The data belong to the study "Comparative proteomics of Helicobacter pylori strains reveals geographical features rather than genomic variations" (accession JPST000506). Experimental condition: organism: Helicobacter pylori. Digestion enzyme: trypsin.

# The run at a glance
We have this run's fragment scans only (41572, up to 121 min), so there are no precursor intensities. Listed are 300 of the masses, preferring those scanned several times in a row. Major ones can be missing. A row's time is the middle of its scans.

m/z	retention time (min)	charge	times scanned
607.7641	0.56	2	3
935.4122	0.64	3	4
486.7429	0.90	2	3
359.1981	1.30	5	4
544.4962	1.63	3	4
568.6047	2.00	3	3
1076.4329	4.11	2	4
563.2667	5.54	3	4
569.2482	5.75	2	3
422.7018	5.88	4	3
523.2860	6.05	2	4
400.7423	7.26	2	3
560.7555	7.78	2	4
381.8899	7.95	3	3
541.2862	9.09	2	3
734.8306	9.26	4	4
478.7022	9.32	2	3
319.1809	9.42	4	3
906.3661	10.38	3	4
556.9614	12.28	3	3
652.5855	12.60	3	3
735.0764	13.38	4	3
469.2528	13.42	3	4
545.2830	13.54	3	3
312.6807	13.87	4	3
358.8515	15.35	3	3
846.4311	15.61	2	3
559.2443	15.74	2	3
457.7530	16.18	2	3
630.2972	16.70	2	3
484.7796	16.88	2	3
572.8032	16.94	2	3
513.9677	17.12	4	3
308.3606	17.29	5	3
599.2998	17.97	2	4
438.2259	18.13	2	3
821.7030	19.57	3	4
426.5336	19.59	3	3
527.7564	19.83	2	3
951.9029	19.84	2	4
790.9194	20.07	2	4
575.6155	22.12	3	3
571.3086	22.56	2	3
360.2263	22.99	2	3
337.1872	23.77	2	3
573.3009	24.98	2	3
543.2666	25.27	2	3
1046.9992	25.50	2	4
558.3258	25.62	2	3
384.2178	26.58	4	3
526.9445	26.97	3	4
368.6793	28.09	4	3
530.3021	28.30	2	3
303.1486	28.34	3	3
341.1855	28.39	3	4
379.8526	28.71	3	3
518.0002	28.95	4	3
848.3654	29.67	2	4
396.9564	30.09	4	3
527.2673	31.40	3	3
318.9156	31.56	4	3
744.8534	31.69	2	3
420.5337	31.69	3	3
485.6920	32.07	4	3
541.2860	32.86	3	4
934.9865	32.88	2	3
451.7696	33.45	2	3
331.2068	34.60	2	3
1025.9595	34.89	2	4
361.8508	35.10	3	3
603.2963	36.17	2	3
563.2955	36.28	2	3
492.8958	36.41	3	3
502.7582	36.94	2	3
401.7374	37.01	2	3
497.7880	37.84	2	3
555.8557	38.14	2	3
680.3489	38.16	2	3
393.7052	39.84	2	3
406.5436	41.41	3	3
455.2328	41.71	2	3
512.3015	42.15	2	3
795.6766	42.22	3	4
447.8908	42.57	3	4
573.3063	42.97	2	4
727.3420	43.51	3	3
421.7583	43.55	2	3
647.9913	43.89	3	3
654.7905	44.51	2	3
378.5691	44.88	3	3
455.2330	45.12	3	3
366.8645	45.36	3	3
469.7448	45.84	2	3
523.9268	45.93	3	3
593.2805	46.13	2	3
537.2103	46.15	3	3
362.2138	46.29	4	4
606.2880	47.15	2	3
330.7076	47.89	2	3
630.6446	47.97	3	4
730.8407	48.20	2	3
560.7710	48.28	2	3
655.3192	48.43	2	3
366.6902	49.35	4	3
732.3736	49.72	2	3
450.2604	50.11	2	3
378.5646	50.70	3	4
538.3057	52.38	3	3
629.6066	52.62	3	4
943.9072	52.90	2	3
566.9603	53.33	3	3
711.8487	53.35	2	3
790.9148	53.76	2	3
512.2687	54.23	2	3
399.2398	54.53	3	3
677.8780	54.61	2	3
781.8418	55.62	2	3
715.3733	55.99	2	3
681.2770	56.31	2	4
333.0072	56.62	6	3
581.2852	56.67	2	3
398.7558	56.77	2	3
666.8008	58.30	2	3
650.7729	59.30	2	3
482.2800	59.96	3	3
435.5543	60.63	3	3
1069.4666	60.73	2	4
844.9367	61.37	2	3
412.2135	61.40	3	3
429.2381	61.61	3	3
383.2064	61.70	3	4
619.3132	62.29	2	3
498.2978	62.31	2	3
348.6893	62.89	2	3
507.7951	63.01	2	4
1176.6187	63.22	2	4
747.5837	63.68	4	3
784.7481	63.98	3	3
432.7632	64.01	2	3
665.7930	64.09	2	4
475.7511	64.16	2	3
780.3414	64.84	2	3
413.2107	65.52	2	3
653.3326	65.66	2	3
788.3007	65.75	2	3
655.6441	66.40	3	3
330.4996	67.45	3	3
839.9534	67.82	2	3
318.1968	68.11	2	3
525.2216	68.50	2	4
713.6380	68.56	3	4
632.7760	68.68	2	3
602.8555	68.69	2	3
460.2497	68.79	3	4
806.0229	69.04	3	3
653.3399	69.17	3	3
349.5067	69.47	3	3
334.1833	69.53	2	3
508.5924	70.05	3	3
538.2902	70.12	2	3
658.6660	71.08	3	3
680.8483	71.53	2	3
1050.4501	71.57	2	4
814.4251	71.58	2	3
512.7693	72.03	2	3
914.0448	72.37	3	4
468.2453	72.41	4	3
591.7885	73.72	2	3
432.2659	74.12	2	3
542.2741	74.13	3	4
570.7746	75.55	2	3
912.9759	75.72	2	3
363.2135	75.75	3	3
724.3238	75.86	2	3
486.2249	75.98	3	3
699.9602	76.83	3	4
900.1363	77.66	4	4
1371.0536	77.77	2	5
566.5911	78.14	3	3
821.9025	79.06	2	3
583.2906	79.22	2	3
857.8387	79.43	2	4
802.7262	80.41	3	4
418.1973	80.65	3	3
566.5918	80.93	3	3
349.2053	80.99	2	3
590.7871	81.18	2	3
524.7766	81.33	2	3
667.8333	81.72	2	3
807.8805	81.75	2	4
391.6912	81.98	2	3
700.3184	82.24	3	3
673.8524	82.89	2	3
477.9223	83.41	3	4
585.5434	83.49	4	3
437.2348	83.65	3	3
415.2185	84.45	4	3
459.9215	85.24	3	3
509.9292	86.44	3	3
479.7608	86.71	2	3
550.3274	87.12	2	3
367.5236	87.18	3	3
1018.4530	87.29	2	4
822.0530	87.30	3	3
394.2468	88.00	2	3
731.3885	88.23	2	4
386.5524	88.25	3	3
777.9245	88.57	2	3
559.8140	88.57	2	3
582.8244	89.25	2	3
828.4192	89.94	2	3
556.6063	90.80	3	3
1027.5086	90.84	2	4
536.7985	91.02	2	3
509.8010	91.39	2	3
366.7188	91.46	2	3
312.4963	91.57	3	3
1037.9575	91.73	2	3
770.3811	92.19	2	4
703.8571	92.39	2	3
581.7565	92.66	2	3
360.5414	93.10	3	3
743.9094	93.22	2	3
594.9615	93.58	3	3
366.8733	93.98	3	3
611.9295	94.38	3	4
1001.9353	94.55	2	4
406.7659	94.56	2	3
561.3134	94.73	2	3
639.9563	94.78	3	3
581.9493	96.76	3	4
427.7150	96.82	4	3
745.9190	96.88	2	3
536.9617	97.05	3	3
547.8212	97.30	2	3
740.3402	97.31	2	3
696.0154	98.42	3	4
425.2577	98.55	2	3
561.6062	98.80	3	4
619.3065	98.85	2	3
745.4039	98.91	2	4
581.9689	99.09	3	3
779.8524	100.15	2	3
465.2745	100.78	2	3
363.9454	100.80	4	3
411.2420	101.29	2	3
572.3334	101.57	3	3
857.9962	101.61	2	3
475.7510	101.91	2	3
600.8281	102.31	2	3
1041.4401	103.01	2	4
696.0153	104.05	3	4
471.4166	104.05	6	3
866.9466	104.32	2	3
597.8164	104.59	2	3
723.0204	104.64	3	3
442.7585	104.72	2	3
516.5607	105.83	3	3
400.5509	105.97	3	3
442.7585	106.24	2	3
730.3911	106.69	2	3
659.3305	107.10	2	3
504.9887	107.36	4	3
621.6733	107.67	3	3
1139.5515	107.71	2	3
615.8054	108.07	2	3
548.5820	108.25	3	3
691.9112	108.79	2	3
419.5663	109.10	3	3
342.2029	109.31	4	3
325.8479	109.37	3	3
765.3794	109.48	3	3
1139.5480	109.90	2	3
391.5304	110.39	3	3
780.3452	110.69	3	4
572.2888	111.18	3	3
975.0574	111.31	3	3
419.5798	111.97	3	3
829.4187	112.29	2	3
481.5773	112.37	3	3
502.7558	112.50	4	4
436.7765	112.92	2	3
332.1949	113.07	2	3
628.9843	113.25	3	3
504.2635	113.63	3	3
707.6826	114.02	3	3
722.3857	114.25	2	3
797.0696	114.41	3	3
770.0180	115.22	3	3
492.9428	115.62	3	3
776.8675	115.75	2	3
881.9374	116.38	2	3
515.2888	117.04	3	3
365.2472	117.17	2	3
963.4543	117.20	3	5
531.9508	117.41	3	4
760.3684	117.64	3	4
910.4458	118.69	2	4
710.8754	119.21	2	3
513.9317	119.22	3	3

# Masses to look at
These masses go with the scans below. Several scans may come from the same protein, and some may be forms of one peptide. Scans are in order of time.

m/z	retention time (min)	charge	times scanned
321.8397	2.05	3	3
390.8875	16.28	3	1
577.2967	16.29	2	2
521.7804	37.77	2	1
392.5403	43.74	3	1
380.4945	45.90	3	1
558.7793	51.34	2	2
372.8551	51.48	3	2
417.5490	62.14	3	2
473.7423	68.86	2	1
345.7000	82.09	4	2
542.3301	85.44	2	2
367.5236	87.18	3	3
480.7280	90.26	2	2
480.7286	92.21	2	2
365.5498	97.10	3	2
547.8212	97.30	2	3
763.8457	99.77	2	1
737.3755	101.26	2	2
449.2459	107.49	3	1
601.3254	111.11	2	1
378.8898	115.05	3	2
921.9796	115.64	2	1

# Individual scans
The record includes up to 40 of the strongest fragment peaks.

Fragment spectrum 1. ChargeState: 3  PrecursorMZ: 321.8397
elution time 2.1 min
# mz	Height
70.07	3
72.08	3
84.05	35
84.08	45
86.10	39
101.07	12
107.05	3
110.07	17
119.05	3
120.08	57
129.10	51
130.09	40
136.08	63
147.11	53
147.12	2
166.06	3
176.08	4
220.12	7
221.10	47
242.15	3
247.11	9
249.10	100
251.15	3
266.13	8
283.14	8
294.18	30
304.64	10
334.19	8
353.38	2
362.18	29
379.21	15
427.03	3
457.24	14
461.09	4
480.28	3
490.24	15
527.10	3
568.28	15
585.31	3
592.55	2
Annotated peaks:
147.11,y1 +K
294.18,y2 +F
457.24,y3 +Y
585.31,y4 +Q
266.13,b2 +QH
379.21,b3 +I
129.10,y1-H2O
130.09,y1-NH3
568.28,y4-NH3
249.10,b2-NH3
362.18,b3-NH3
490.24,b4-NH3
101.07,a1
242.15,int(IQ)
251.15,int(HI)
84.05,immonium Q-NH3
84.08,immonium K-NH3
86.10,immonium L/I
110.07,immonium H
120.08,immonium F
136.08,immonium Y
Peptide: QHIQYFK [0.98]
From: Glycolate oxidase subunit (GlcD) (HP_0509, O25250)

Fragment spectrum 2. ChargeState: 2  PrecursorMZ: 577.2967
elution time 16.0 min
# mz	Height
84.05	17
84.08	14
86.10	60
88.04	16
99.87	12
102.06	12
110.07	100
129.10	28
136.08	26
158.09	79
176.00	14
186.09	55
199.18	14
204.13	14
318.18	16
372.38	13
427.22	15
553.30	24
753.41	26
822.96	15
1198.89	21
Annotated peaks:
204.13,y2 +GK
553.30,y5 +SVY
753.41,y7 +SI
186.09,b2 +NA
129.10,y1-H2O
158.09,a2
84.05,immonium Q-NH3
84.08,immonium K-NH3
86.10,immonium L/I
136.08,immonium Y
Peptide: NASQSISVYGK [0.90]
From: Glycolate oxidase subunit (GlcD) (HP_0509, O25250)

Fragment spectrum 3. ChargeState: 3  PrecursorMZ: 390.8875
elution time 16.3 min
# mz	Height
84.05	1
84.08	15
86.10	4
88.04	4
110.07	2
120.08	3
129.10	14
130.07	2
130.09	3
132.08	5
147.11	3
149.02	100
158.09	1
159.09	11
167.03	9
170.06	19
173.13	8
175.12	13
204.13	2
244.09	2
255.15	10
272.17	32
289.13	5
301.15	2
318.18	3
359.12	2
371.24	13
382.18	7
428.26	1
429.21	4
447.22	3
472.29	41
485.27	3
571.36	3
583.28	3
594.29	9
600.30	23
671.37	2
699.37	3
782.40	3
Annotated peaks:
175.12,y1 +R
272.17,y2 +P
371.24,y3 +V
472.29,y4 +T
571.36,y5 +V
485.27,b4
600.30,b5 +D
699.37,b6 +V
158.09,y1-NH3
255.15,y2-NH3
583.28,b5-NH3
782.40,b7-H2O
671.37,a6
359.12,int(NED)
84.05,immonium E-H2O
84.08,immonium K-NH3
86.10,immonium L/I
88.04,immonium D
Peptide: KLNEDVTVPR [0.99]
From: Glycolate oxidase subunit (GlcD) (HP_0509, O25250)

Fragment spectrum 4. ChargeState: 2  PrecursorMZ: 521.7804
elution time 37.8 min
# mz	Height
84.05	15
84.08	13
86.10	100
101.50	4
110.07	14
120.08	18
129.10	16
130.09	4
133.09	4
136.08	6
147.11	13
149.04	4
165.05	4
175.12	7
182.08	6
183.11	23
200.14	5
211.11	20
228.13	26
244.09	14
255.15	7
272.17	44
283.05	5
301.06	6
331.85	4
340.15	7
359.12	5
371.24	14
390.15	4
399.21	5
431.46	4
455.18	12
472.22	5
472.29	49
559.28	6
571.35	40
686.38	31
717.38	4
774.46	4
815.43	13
Compared with scan 3, the neutral mass is about 128.09 Da lighter. The peaks in common include that scan's y1, y2, y3, y4 and y5.
Annotated peaks:
175.12,y1 +R
272.17,y2 +P
371.24,y3 +V
472.29,y4 +T
571.35,y5 +V
686.38,y6 +D
815.43,y7 +E
228.13,b2 +LN
255.15,y2-NH3
399.21,y7-H2O++
211.11,b2-NH3
340.15,b3-NH3
455.18,b4-NH3
200.14,a2
244.09,int(NE)
359.12,int(NED)
84.05,immonium E-H2O
86.10,immonium L/I
Peptide: LNEDVTVPR [0.99]
From: Glycolate oxidase subunit (GlcD) (HP_0509, O25250)

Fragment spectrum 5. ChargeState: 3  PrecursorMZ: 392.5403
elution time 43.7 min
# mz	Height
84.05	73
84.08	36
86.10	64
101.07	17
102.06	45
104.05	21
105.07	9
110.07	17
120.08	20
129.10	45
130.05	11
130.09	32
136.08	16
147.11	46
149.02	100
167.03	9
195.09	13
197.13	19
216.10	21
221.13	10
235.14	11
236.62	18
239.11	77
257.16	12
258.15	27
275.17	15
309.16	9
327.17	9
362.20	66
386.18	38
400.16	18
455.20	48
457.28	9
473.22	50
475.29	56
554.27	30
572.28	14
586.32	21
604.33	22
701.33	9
Annotated peaks:
147.11,y1 +K
275.17,y2 +Q
362.20,y3 +S
475.29,y4 +L
604.33,y5 +E
239.11,b2 +TH
386.18,b3 +F
473.22,b4 +S
572.28,b5 +V
701.33,b6 +E
129.10,y1-H2O
130.09,y1-NH3
257.16,y2-H2O
258.15,y2-NH3
457.28,y4-H2O
586.32,y5-H2O
455.20,b4-H2O
554.27,b5-H2O
216.10,int(SQ)
84.05,immonium E-H2O
84.08,immonium K-NH3
86.10,immonium L/I
101.07,immonium Q
102.06,immonium E
110.07,immonium H
120.08,immonium F
Peptide: THFSVELSQK [0.99]
From: Riboflavin synthase (BIZ48_02365, A0A1Q9JAK7)

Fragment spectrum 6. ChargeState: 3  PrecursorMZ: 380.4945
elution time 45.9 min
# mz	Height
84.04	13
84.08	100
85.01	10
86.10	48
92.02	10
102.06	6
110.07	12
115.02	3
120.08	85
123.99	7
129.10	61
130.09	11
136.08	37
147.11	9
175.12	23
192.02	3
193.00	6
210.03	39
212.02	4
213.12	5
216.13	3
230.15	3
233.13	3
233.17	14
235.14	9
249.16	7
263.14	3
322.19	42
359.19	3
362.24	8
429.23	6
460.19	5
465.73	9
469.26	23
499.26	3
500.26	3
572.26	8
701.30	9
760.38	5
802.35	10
Annotated peaks: nothing assigned
Peptide: not identified

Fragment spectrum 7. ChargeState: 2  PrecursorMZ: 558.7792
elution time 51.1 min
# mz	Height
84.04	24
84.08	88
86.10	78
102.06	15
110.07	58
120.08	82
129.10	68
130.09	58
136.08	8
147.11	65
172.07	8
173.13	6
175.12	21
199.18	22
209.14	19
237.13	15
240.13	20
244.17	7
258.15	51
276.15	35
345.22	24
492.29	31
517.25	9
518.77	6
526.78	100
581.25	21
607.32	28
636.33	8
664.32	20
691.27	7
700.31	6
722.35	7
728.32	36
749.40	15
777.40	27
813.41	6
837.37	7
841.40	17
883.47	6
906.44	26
Annotated peaks:
147.11,y1 +K
276.15,y2 +E
813.41,y6
581.25,b4
728.32,b5 +F
841.40,b6 +L
129.10,y1-H2O
130.09,y1-NH3
258.15,y2-H2O
517.25,b4-CH4SO
664.32,b5-CH4SO
777.40,b6-CH4SO
906.44,b7-CH4SO
526.78,prec-CH4SO++
84.04,immonium E-H2O
84.08,immonium K-NH3
86.10,immonium L/I
102.06,immonium E
120.08,immonium F
136.08,immonium Y
Peptide: RM(ox)YNFLEK [0.99]
From: Large ribosomal subunit protein uL5 (rplE, P56033)

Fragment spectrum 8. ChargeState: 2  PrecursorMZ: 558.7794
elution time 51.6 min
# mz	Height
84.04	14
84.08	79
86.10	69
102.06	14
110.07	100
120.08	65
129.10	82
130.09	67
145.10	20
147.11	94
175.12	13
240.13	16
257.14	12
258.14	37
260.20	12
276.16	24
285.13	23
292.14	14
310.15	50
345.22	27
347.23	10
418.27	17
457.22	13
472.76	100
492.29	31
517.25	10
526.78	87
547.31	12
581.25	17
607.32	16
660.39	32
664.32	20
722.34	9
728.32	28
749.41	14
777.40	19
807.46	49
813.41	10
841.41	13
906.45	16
Same precursor as scan 7. Recurring here: scan 7's b4, b5, b6, y1, y2 and y6.
Annotated peaks:
147.11,y1 +K
276.16,y2 +E
813.41,y6
581.25,b4
728.32,b5 +F
841.41,b6 +L
129.10,y1-H2O
130.09,y1-NH3
258.14,y2-H2O
517.25,b4-CH4SO
664.32,b5-CH4SO
777.40,b6-CH4SO
906.45,b7-CH4SO
526.78,prec-CH4SO++
84.04,immonium E-H2O
84.08,immonium K-NH3
86.10,immonium L/I
102.06,immonium E
120.08,immonium F
Peptide: RM(ox)YNFLEK [0.99]
From: Large ribosomal subunit protein uL5 (rplE, P56033)
Probably mixed in: TAHFIEASLK (2+, m/z 558.81): y2 260.20, b3 310.15, y3 347.23, y4 418.27, b4 457.22, y5 547.31, y6 660.39, y7 807.46

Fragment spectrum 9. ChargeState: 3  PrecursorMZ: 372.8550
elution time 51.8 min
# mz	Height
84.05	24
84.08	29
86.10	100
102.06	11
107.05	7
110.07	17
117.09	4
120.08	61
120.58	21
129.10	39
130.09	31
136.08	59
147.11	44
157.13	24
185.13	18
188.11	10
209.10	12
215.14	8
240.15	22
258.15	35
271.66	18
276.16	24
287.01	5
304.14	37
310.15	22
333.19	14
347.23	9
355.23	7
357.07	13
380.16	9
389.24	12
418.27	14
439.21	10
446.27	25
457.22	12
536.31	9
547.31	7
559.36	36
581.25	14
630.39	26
Same neutral mass as scan 7, in a different charge state. The peaks in common include that scan's b4, y1 and y2.
Annotated peaks:
147.11,y1 +K
276.16,y2 +E
389.24,y3 +L
536.31,y4 +F
304.14,b2 +RM(ox)
581.25,b4 +YN
129.10,y1-H2O
130.09,y1-NH3
258.15,y2-H2O
240.15,b2-CH4SO
439.21,a3
84.05,immonium E-H2O
84.08,immonium K-NH3
86.10,immonium L/I
102.06,immonium E
120.08,immonium F
136.08,immonium Y
Peptide: RM(ox)YNFLEK [0.99]
From: Large ribosomal subunit protein uL5 (rplE, P56033)
Probably mixed in: TAHFIEASLK (3+, m/z 372.87): b3 310.15, y3 347.23, y4 418.27, b4 457.22, y5 547.31

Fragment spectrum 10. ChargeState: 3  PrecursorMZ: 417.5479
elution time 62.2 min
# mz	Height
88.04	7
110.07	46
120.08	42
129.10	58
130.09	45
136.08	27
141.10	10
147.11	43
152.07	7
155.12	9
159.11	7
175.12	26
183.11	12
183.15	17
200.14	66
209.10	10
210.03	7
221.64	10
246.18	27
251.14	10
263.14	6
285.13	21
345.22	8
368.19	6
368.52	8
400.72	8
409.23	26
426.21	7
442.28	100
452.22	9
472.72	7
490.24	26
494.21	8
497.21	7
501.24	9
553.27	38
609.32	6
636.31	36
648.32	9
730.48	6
Annotated peaks: nothing assigned
Peptide: none found

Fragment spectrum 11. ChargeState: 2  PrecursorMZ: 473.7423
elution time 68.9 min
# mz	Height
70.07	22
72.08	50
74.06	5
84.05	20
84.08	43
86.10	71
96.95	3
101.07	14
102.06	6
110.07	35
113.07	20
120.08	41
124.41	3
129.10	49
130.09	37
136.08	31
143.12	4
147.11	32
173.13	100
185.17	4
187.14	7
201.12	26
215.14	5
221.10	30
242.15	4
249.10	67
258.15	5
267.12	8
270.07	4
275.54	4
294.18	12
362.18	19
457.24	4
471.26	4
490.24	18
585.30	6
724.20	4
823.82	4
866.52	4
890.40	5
Against scan 1, this peptide measures about 17.03 Da lighter. Recurring here: that scan's y1, y2, y3 and y4. Shifted by that mass: scan 1's b2 to 249.10, b3 to 362.18.
Annotated peaks:
147.11,y1 +K
294.18,y2 +F
457.24,y3 +Y
585.30,y4 +Q
249.10,b2 +(pyro)-QH
362.18,b3 +I
490.24,b4 +Q
129.10,y1-H2O
130.09,y1-NH3
84.05,a1
221.10,a2
242.15,int(IQ)
84.08,immonium K-NH3
86.10,immonium L/I
101.07,immonium Q
110.07,immonium H
120.08,immonium F
136.08,immonium Y
Peptide: (pyro)-QHIQYFK [0.99]
From: Glycolate oxidase subunit (GlcD) (HP_0509, O25250)

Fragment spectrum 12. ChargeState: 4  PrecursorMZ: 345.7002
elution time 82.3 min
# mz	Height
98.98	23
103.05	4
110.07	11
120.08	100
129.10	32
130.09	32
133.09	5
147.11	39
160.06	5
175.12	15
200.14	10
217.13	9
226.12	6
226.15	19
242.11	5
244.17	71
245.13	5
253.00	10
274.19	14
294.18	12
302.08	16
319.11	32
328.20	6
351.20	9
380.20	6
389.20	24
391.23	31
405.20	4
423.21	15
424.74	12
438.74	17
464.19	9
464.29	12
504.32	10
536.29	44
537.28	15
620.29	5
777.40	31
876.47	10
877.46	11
Annotated peaks:
147.11,y1 +K
244.17,y2 +P
391.23,y3 +F
504.32,y4 +I
423.21,b3 +ERH
536.29,b4 +L
777.40,b7 +PSG
389.20,b7++
876.47,b8 +V
438.74,b8++
129.10,y1-H2O
130.09,y1-NH3
226.15,y2-H2O
405.20,b3-H2O
380.20,b7-H2O++
217.13,int(FP-CO)
242.11,int(PSG)
245.13,int(FP)
110.07,immonium H
120.08,immonium F
Peptide: ERHLPSGVIFPK [0.99]
From: Glycolate oxidase subunit (GlcD) (HP_0509, O25250)

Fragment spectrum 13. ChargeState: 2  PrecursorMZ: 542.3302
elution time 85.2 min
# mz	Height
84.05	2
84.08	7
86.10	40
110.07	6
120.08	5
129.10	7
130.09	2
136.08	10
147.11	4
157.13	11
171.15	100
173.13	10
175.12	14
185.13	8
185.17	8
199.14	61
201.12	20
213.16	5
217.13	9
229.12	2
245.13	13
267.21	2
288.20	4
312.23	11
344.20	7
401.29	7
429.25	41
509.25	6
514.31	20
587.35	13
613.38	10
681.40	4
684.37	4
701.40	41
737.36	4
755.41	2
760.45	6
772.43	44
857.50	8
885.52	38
Annotated peaks:
175.12,y1 +R
288.20,y2 +I
401.29,y3 +I
587.35,y5 +GE
701.40,y6 +N
772.43,y7 +A
885.52,y8 +L
199.14,b2 +VV
312.23,b3 +L
684.37,y6-NH3
755.41,y7-NH3
171.15,a2
157.13,int(LA-CO)
185.13,int(LA)
185.17,int(VL-CO)
213.16,int(VL)
84.05,immonium E-H2O
86.10,immonium L/I
Peptide: VVLANGEIIR [0.99]
From: Glycolate oxidase subunit (GlcD) (HP_0509, O25250)

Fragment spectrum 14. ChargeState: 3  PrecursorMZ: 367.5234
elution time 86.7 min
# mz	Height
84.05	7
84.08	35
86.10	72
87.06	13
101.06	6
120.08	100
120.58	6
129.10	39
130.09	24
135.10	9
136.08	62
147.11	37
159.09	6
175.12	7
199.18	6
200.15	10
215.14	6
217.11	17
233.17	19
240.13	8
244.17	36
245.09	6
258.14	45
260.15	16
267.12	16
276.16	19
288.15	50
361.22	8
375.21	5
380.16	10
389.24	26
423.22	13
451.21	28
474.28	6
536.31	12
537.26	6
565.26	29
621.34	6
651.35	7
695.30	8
Relative to scan 9, this peptide measures about 15.99 Da lighter. Shared peaks include scan 9's y1, y2, y3 and y4. Moved by the same mass: that scan's b2 to 288.15, b4 to 565.26.
Annotated peaks:
147.11,y1 +K
276.16,y2 +E
389.24,y3 +L
536.31,y4 +F
288.15,b2 +RM
451.21,b3 +Y
565.26,b4 +N
129.10,y1-H2O
130.09,y1-NH3
258.14,y2-H2O
217.11,b3-H2O++
695.30,b5-NH3
260.15,a2
423.22,a3
537.26,a4
375.21,int(NFL)
84.05,immonium E-H2O
84.08,immonium K-NH3
86.10,immonium L/I
87.06,immonium N
120.08,immonium F
136.08,immonium Y
Peptide: RMYNFLEK [0.99]
From: Large ribosomal subunit protein uL5 (rplE, P56033)

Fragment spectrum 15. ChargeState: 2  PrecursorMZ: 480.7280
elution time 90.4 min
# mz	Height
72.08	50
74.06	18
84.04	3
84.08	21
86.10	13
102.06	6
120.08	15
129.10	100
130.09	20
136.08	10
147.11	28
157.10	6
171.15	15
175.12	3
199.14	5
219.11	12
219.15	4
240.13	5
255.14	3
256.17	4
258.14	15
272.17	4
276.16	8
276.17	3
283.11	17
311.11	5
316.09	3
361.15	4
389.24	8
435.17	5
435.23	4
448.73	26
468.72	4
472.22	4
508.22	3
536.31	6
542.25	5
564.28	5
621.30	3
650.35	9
Compared with scan 9, the neutral mass is about 156.10 Da lighter. Recurring here: that scan's y1, y2, y3 and y4.
Annotated peaks:
147.11,y1 +K
276.16,y2 +E
389.24,y3 +L
536.31,y4 +F
650.35,y5 +N
311.11,b2 +M(ox)Y
129.10,y1-H2O
130.09,y1-NH3
258.14,y2-H2O
361.15,b3-CH4SO
508.22,b4-CH4SO
621.30,b5-CH4SO
283.11,a2
448.73,prec-CH4SO++
472.22,prec-NH3++
84.04,immonium E-H2O
84.08,immonium K-NH3
86.10,immonium L/I
102.06,immonium E
120.08,immonium F
136.08,immonium Y
Peptide: M(ox)YNFLEK [0.99]
From: Large ribosomal subunit protein uL5 (rplE, P56033)

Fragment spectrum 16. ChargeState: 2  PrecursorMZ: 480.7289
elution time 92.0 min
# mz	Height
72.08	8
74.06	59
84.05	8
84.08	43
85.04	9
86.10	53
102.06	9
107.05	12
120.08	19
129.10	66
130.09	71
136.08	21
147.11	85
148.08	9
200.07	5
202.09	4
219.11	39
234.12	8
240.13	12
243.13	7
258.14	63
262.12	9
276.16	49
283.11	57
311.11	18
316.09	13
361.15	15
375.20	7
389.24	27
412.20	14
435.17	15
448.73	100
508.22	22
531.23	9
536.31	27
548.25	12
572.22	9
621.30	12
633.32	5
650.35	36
The same precursor as scan 15, but 2 min later. Shared peaks include that scan's b2, y1, y2, y3, y4 and y5.
Annotated peaks:
147.11,y1 +K
276.16,y2 +E
389.24,y3 +L
536.31,y4 +F
650.35,y5 +N
311.11,b2 +M(ox)Y
572.22,b4 +NF
129.10,y1-H2O
130.09,y1-NH3
258.14,y2-H2O
633.32,y5-NH3
361.15,b3-CH4SO
508.22,b4-CH4SO
621.30,b5-CH4SO
283.11,a2
448.73,prec-CH4SO++
234.12,int(NF-CO)
243.13,int(LE)
262.12,int(NF)
375.20,int(NFL)
84.05,immonium E-H2O
84.08,immonium K-NH3
86.10,immonium L/I
102.06,immonium E
120.08,immonium F
136.08,immonium Y
Peptide: M(ox)YNFLEK [0.99]
From: Large ribosomal subunit protein uL5 (rplE, P56033)

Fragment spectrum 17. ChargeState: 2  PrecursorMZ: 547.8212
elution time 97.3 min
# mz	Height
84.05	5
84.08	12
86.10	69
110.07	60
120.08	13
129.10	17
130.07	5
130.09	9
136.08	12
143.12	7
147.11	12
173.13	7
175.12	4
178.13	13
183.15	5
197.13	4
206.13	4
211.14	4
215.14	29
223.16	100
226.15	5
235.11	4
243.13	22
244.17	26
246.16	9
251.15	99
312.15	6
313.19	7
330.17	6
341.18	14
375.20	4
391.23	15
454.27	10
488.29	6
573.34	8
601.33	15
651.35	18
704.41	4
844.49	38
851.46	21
Against scan 12, the neutral mass is about 285.14 Da lighter. Recurring here: that scan's y1, y2 and y3. Moved by the same mass: scan 12's b4 to 251.15 (b2 here).
Annotated peaks:
147.11,y1 +K
244.17,y2 +P
391.23,y3 +F
844.49,y8
251.15,b2 +HL
704.41,b7
129.10,y1-H2O
130.09,y1-NH3
226.15,y2-H2O
223.16,a2
183.15,int(LP-CO)
211.14,int(LP)
341.18,int(PSGV)
454.27,int(PSGVI)
601.33,int(PSGVIF)
84.08,immonium K-NH3
86.10,immonium L/I
110.07,immonium H
120.08,immonium F
Peptide: HLPSGVIFPK [0.90]
From: Glycolate oxidase subunit (GlcD) (HP_0509, O25250)

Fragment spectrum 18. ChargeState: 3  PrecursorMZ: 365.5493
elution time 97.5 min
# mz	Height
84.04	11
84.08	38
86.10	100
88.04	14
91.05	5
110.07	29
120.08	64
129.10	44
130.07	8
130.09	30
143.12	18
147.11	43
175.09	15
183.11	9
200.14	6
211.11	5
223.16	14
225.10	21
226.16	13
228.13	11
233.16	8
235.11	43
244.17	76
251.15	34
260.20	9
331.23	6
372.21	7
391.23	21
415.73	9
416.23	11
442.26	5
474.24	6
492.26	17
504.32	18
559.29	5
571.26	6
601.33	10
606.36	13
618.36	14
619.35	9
The same neutral mass as scan 17, in a different charge state and at about the same time. Shared peaks include that scan's b2, y1, y2 and y3.
Annotated peaks:
147.11,y1 +K
244.17,y2 +P
391.23,y3 +F
504.32,y4 +I
251.15,b2 +HL
492.26,b5 +PSG
129.10,y1-H2O
130.09,y1-NH3
226.16,y2-H2O
474.24,b5-H2O
223.16,a2
601.33,int(PSGVIF)
84.08,immonium K-NH3
86.10,immonium L/I
110.07,immonium H
120.08,immonium F
Peptide: HLPSGVIFPK [0.99]
From: Glycolate oxidase subunit (GlcD) (HP_0509, O25250)

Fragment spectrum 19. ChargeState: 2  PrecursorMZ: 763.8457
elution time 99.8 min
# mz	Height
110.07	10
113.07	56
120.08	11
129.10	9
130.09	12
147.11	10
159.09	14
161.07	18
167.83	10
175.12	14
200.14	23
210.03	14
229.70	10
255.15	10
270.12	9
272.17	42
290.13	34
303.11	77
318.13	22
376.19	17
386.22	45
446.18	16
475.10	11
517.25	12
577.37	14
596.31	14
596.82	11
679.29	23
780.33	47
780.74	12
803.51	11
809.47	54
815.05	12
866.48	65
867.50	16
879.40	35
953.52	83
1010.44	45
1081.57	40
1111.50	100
Annotated peaks:
147.11,y1 +K
376.19,y3 +ND
679.29,y6 +STD
780.33,y7 +T
879.40,y8 +V
1010.44,y9 +M
1111.50,y10 +T
303.11,b3 +GMN
517.25,b5 +IT
129.10,y1-H2O
130.09,y1-NH3
161.07,a2
Peptide: GMNITMVTSTDNDK [0.99]
From: Large ribosomal subunit protein uL5 (rplE, P56033)

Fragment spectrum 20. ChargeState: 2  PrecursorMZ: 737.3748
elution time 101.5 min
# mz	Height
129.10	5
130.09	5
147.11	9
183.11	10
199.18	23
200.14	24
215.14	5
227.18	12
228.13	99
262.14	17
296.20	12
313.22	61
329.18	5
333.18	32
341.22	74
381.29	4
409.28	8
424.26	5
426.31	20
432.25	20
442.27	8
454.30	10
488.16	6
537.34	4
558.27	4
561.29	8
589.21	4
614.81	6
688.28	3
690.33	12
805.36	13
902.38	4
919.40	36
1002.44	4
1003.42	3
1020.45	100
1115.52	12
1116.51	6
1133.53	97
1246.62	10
Annotated peaks:
147.11,y1 +K
1246.62,y10
228.13,b2 +NL
129.10,y1-H2O
130.09,y1-NH3
561.29,y5-NH3
614.81,y10-H2O++
200.14,a2
Peptide: NLMFYNLDTSKK [0.35]
From: ATPase AAA (AA973_01780, A0A1A9H824), if the peptide is right

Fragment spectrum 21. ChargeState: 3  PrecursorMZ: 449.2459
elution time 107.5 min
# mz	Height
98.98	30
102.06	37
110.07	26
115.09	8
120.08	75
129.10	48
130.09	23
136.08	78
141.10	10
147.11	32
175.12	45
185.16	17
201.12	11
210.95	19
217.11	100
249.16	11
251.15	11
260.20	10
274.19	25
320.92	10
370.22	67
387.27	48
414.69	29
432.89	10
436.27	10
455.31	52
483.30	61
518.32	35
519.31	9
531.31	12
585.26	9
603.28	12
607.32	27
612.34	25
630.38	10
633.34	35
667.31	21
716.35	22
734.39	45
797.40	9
Annotated peaks:
175.12,y1 +R
274.19,y2 +V
387.27,y3 +L
518.32,y4 +M
633.34,y5 +D
734.39,y6 +T
370.22,b3 +RVN
483.30,b4 +I
612.34,b5 +E
251.15,y4-NH3++
455.31,a4
102.06,immonium E
Peptide: RVNIETDMLVR [0.99]
From: Riboflavin synthase (BIZ48_02365, A0A1Q9JAK7)

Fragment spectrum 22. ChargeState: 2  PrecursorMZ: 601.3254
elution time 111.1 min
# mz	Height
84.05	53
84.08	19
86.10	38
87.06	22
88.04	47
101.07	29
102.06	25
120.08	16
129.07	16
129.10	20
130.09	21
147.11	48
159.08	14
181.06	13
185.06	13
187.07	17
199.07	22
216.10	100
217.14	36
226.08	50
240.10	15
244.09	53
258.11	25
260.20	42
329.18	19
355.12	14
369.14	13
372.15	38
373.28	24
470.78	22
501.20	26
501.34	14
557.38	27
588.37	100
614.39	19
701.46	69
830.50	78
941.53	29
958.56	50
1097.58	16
Annotated peaks:
147.11,y1 +K
260.20,y2 +L
373.28,y3 +I
501.34,y4 +Q
588.37,y5 +S
701.46,y6 +I
830.50,y7 +E
958.56,y8 +Q
244.09,b2 +NE
372.15,b3 +Q
501.20,b4 +E
129.10,y1-H2O
130.09,y1-NH3
941.53,y8-NH3
470.78,y8-H2O++
226.08,b2-H2O
355.12,b3-NH3
87.06,a1
216.10,a2
240.10,int(EQ-H2O)
258.11,int(EQ)
329.18,int(ISQ)
84.05,immonium E-H2O
84.08,immonium K-NH3
86.10,immonium L/I
101.07,immonium Q
102.06,immonium E
Peptide: NEQEISQILK [0.99]
From: Glycolate oxidase subunit (GlcD) (HP_0509, O25250)

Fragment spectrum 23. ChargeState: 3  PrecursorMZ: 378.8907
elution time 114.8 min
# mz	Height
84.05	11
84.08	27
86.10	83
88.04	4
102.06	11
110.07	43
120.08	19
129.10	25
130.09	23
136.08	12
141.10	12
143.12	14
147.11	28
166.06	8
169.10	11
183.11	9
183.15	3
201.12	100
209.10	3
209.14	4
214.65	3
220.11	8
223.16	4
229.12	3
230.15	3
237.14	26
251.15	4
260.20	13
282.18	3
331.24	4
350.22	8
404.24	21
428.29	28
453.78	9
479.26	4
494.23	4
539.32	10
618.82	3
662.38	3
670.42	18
Annotated peaks:
147.11,y1 +K
260.20,y2 +L
331.24,y3 +A
428.29,y4 +P
214.65,y4++
670.42,y6 +IE
404.24,y7++ +H
453.78,y8++ +V
229.12,b2 +DL
129.10,y1-H2O
130.09,y1-NH3
539.32,y5-H2O
88.04,a1
201.12,a2
141.10,int(PA-CO)
169.10,int(PA)
209.14,int(VH-CO)
223.16,int(HI-CO)
237.14,int(VH)
251.15,int(HI)
282.18,int(PAL)
350.22,int(LVH)
479.26,int(VHIE)
84.05,immonium E-H2O
84.08,immonium K-NH3
86.10,immonium L/I
102.06,immonium E
110.07,immonium H
Peptide: DLVHIEPALK [0.99]
From: Riboflavin synthase (BIZ48_02365, A0A1Q9JAK7)

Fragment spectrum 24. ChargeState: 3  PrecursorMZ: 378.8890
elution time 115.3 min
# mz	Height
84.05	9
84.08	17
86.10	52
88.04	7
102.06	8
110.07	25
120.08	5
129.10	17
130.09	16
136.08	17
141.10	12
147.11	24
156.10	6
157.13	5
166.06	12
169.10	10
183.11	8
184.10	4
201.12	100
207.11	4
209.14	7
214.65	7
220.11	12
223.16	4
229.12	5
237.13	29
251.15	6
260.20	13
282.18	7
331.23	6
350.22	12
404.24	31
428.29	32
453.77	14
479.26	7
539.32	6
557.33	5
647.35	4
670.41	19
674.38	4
The same precursor as scan 23. The peaks in common include scan 23's y1, y2, y3, y4, y4++, y6, y7++ and y8++.
Annotated peaks:
147.11,y1 +K
260.20,y2 +L
331.23,y3 +A
428.29,y4 +P
214.65,y4++
557.33,y5 +E
670.41,y6 +I
404.24,y7++ +H
453.77,y8++ +V
229.12,b2 +DL
129.10,y1-H2O
130.09,y1-NH3
539.32,y5-H2O
88.04,a1
201.12,a2
141.10,int(PA-CO)
169.10,int(PA)
209.14,int(VH-CO)
223.16,int(HI-CO)
237.13,int(VH)
251.15,int(HI)
282.18,int(PAL)
350.22,int(LVH)
479.26,int(VHIE)
84.05,immonium E-H2O
84.08,immonium K-NH3
86.10,immonium L/I
102.06,immonium E
110.07,immonium H
Peptide: DLVHIEPALK [0.99]
From: Riboflavin synthase (BIZ48_02365, A0A1Q9JAK7)

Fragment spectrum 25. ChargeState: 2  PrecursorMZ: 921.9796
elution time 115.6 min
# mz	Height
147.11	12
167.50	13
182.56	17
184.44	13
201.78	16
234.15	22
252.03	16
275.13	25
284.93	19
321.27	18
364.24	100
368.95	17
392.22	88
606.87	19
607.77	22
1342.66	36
Annotated peaks:
147.11,y1 +K
234.15,y2 +S
392.22,y4 +SA
1342.66,y12
364.24,b3 +IIH
275.13,int(HH)
Peptide: IIHHSNQVDFFISASK [0.90]
From: a variant or close relative of Riboflavin synthase (BIZ48_02365, A0A1Q9JAK7)

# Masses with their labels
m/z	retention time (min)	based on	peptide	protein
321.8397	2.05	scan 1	QHIQYFK	Glycolate oxidase subunit (GlcD) (O25250)
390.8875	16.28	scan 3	KLNEDVTVPR	Glycolate oxidase subunit (GlcD) (O25250)
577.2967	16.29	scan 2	NASQSISVYGK	Glycolate oxidase subunit (GlcD) (O25250)
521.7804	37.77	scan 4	LNEDVTVPR	Glycolate oxidase subunit (GlcD) (O25250)
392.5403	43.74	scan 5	THFSVELSQK	Riboflavin synthase (A0A1Q9JAK7)
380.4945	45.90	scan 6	unlabelled	-
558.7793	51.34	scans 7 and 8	RM(ox)YNFLEK	rplE
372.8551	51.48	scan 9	RM(ox)YNFLEK	rplE
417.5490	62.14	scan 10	unlabelled	-
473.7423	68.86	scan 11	(pyro)-QHIQYFK	Glycolate oxidase subunit (GlcD) (O25250)
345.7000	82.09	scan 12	ERHLPSGVIFPK	Glycolate oxidase subunit (GlcD) (O25250)
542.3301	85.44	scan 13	VVLANGEIIR	Glycolate oxidase subunit (GlcD) (O25250)
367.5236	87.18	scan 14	RMYNFLEK	rplE
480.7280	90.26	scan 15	M(ox)YNFLEK	rplE
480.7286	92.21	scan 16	M(ox)YNFLEK	rplE
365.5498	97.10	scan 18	HLPSGVIFPK	Glycolate oxidase subunit (GlcD) (O25250)
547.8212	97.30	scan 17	HLPSGVIFPK	Glycolate oxidase subunit (GlcD) (O25250)
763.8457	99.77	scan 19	GMNITMVTSTDNDK	rplE
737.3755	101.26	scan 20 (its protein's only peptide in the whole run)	NLMFYNLDTSKK (only a guess)	ATPase AAA (A0A1A9H824), if the peptide is right (rests on one peptide)
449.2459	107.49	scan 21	RVNIETDMLVR	Riboflavin synthase (A0A1Q9JAK7)
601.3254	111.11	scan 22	NEQEISQILK	Glycolate oxidase subunit (GlcD) (O25250)
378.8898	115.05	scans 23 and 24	DLVHIEPALK	Riboflavin synthase (A0A1Q9JAK7)
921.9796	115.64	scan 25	IIHHSNQVDFFISASK	a variant or close relative of Riboflavin synthase (A0A1Q9JAK7)

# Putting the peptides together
- Scans 1, 2, 3, 4, 11, 12, 13, 17, 18 and 22: 8 peptides of Glycolate oxidase subunit (GlcD) (HP_0509, O25250). These scans cover residues 5-11, 36-57, 169-178, 326-336 and 338-347 of its 459 residues.
- Scans 5, 21, 23, 24 and 25: 4 peptides of Riboflavin synthase (BIZ48_02365, A0A1Q9JAK7) or of its close relatives.
- Scans 7, 8, 9, 14, 15, 16 and 19: 3 peptides of Large ribosomal subunit protein uL5 (rplE, P56033). These scans cover residues 95-102 and 151-164 of its 181 residues.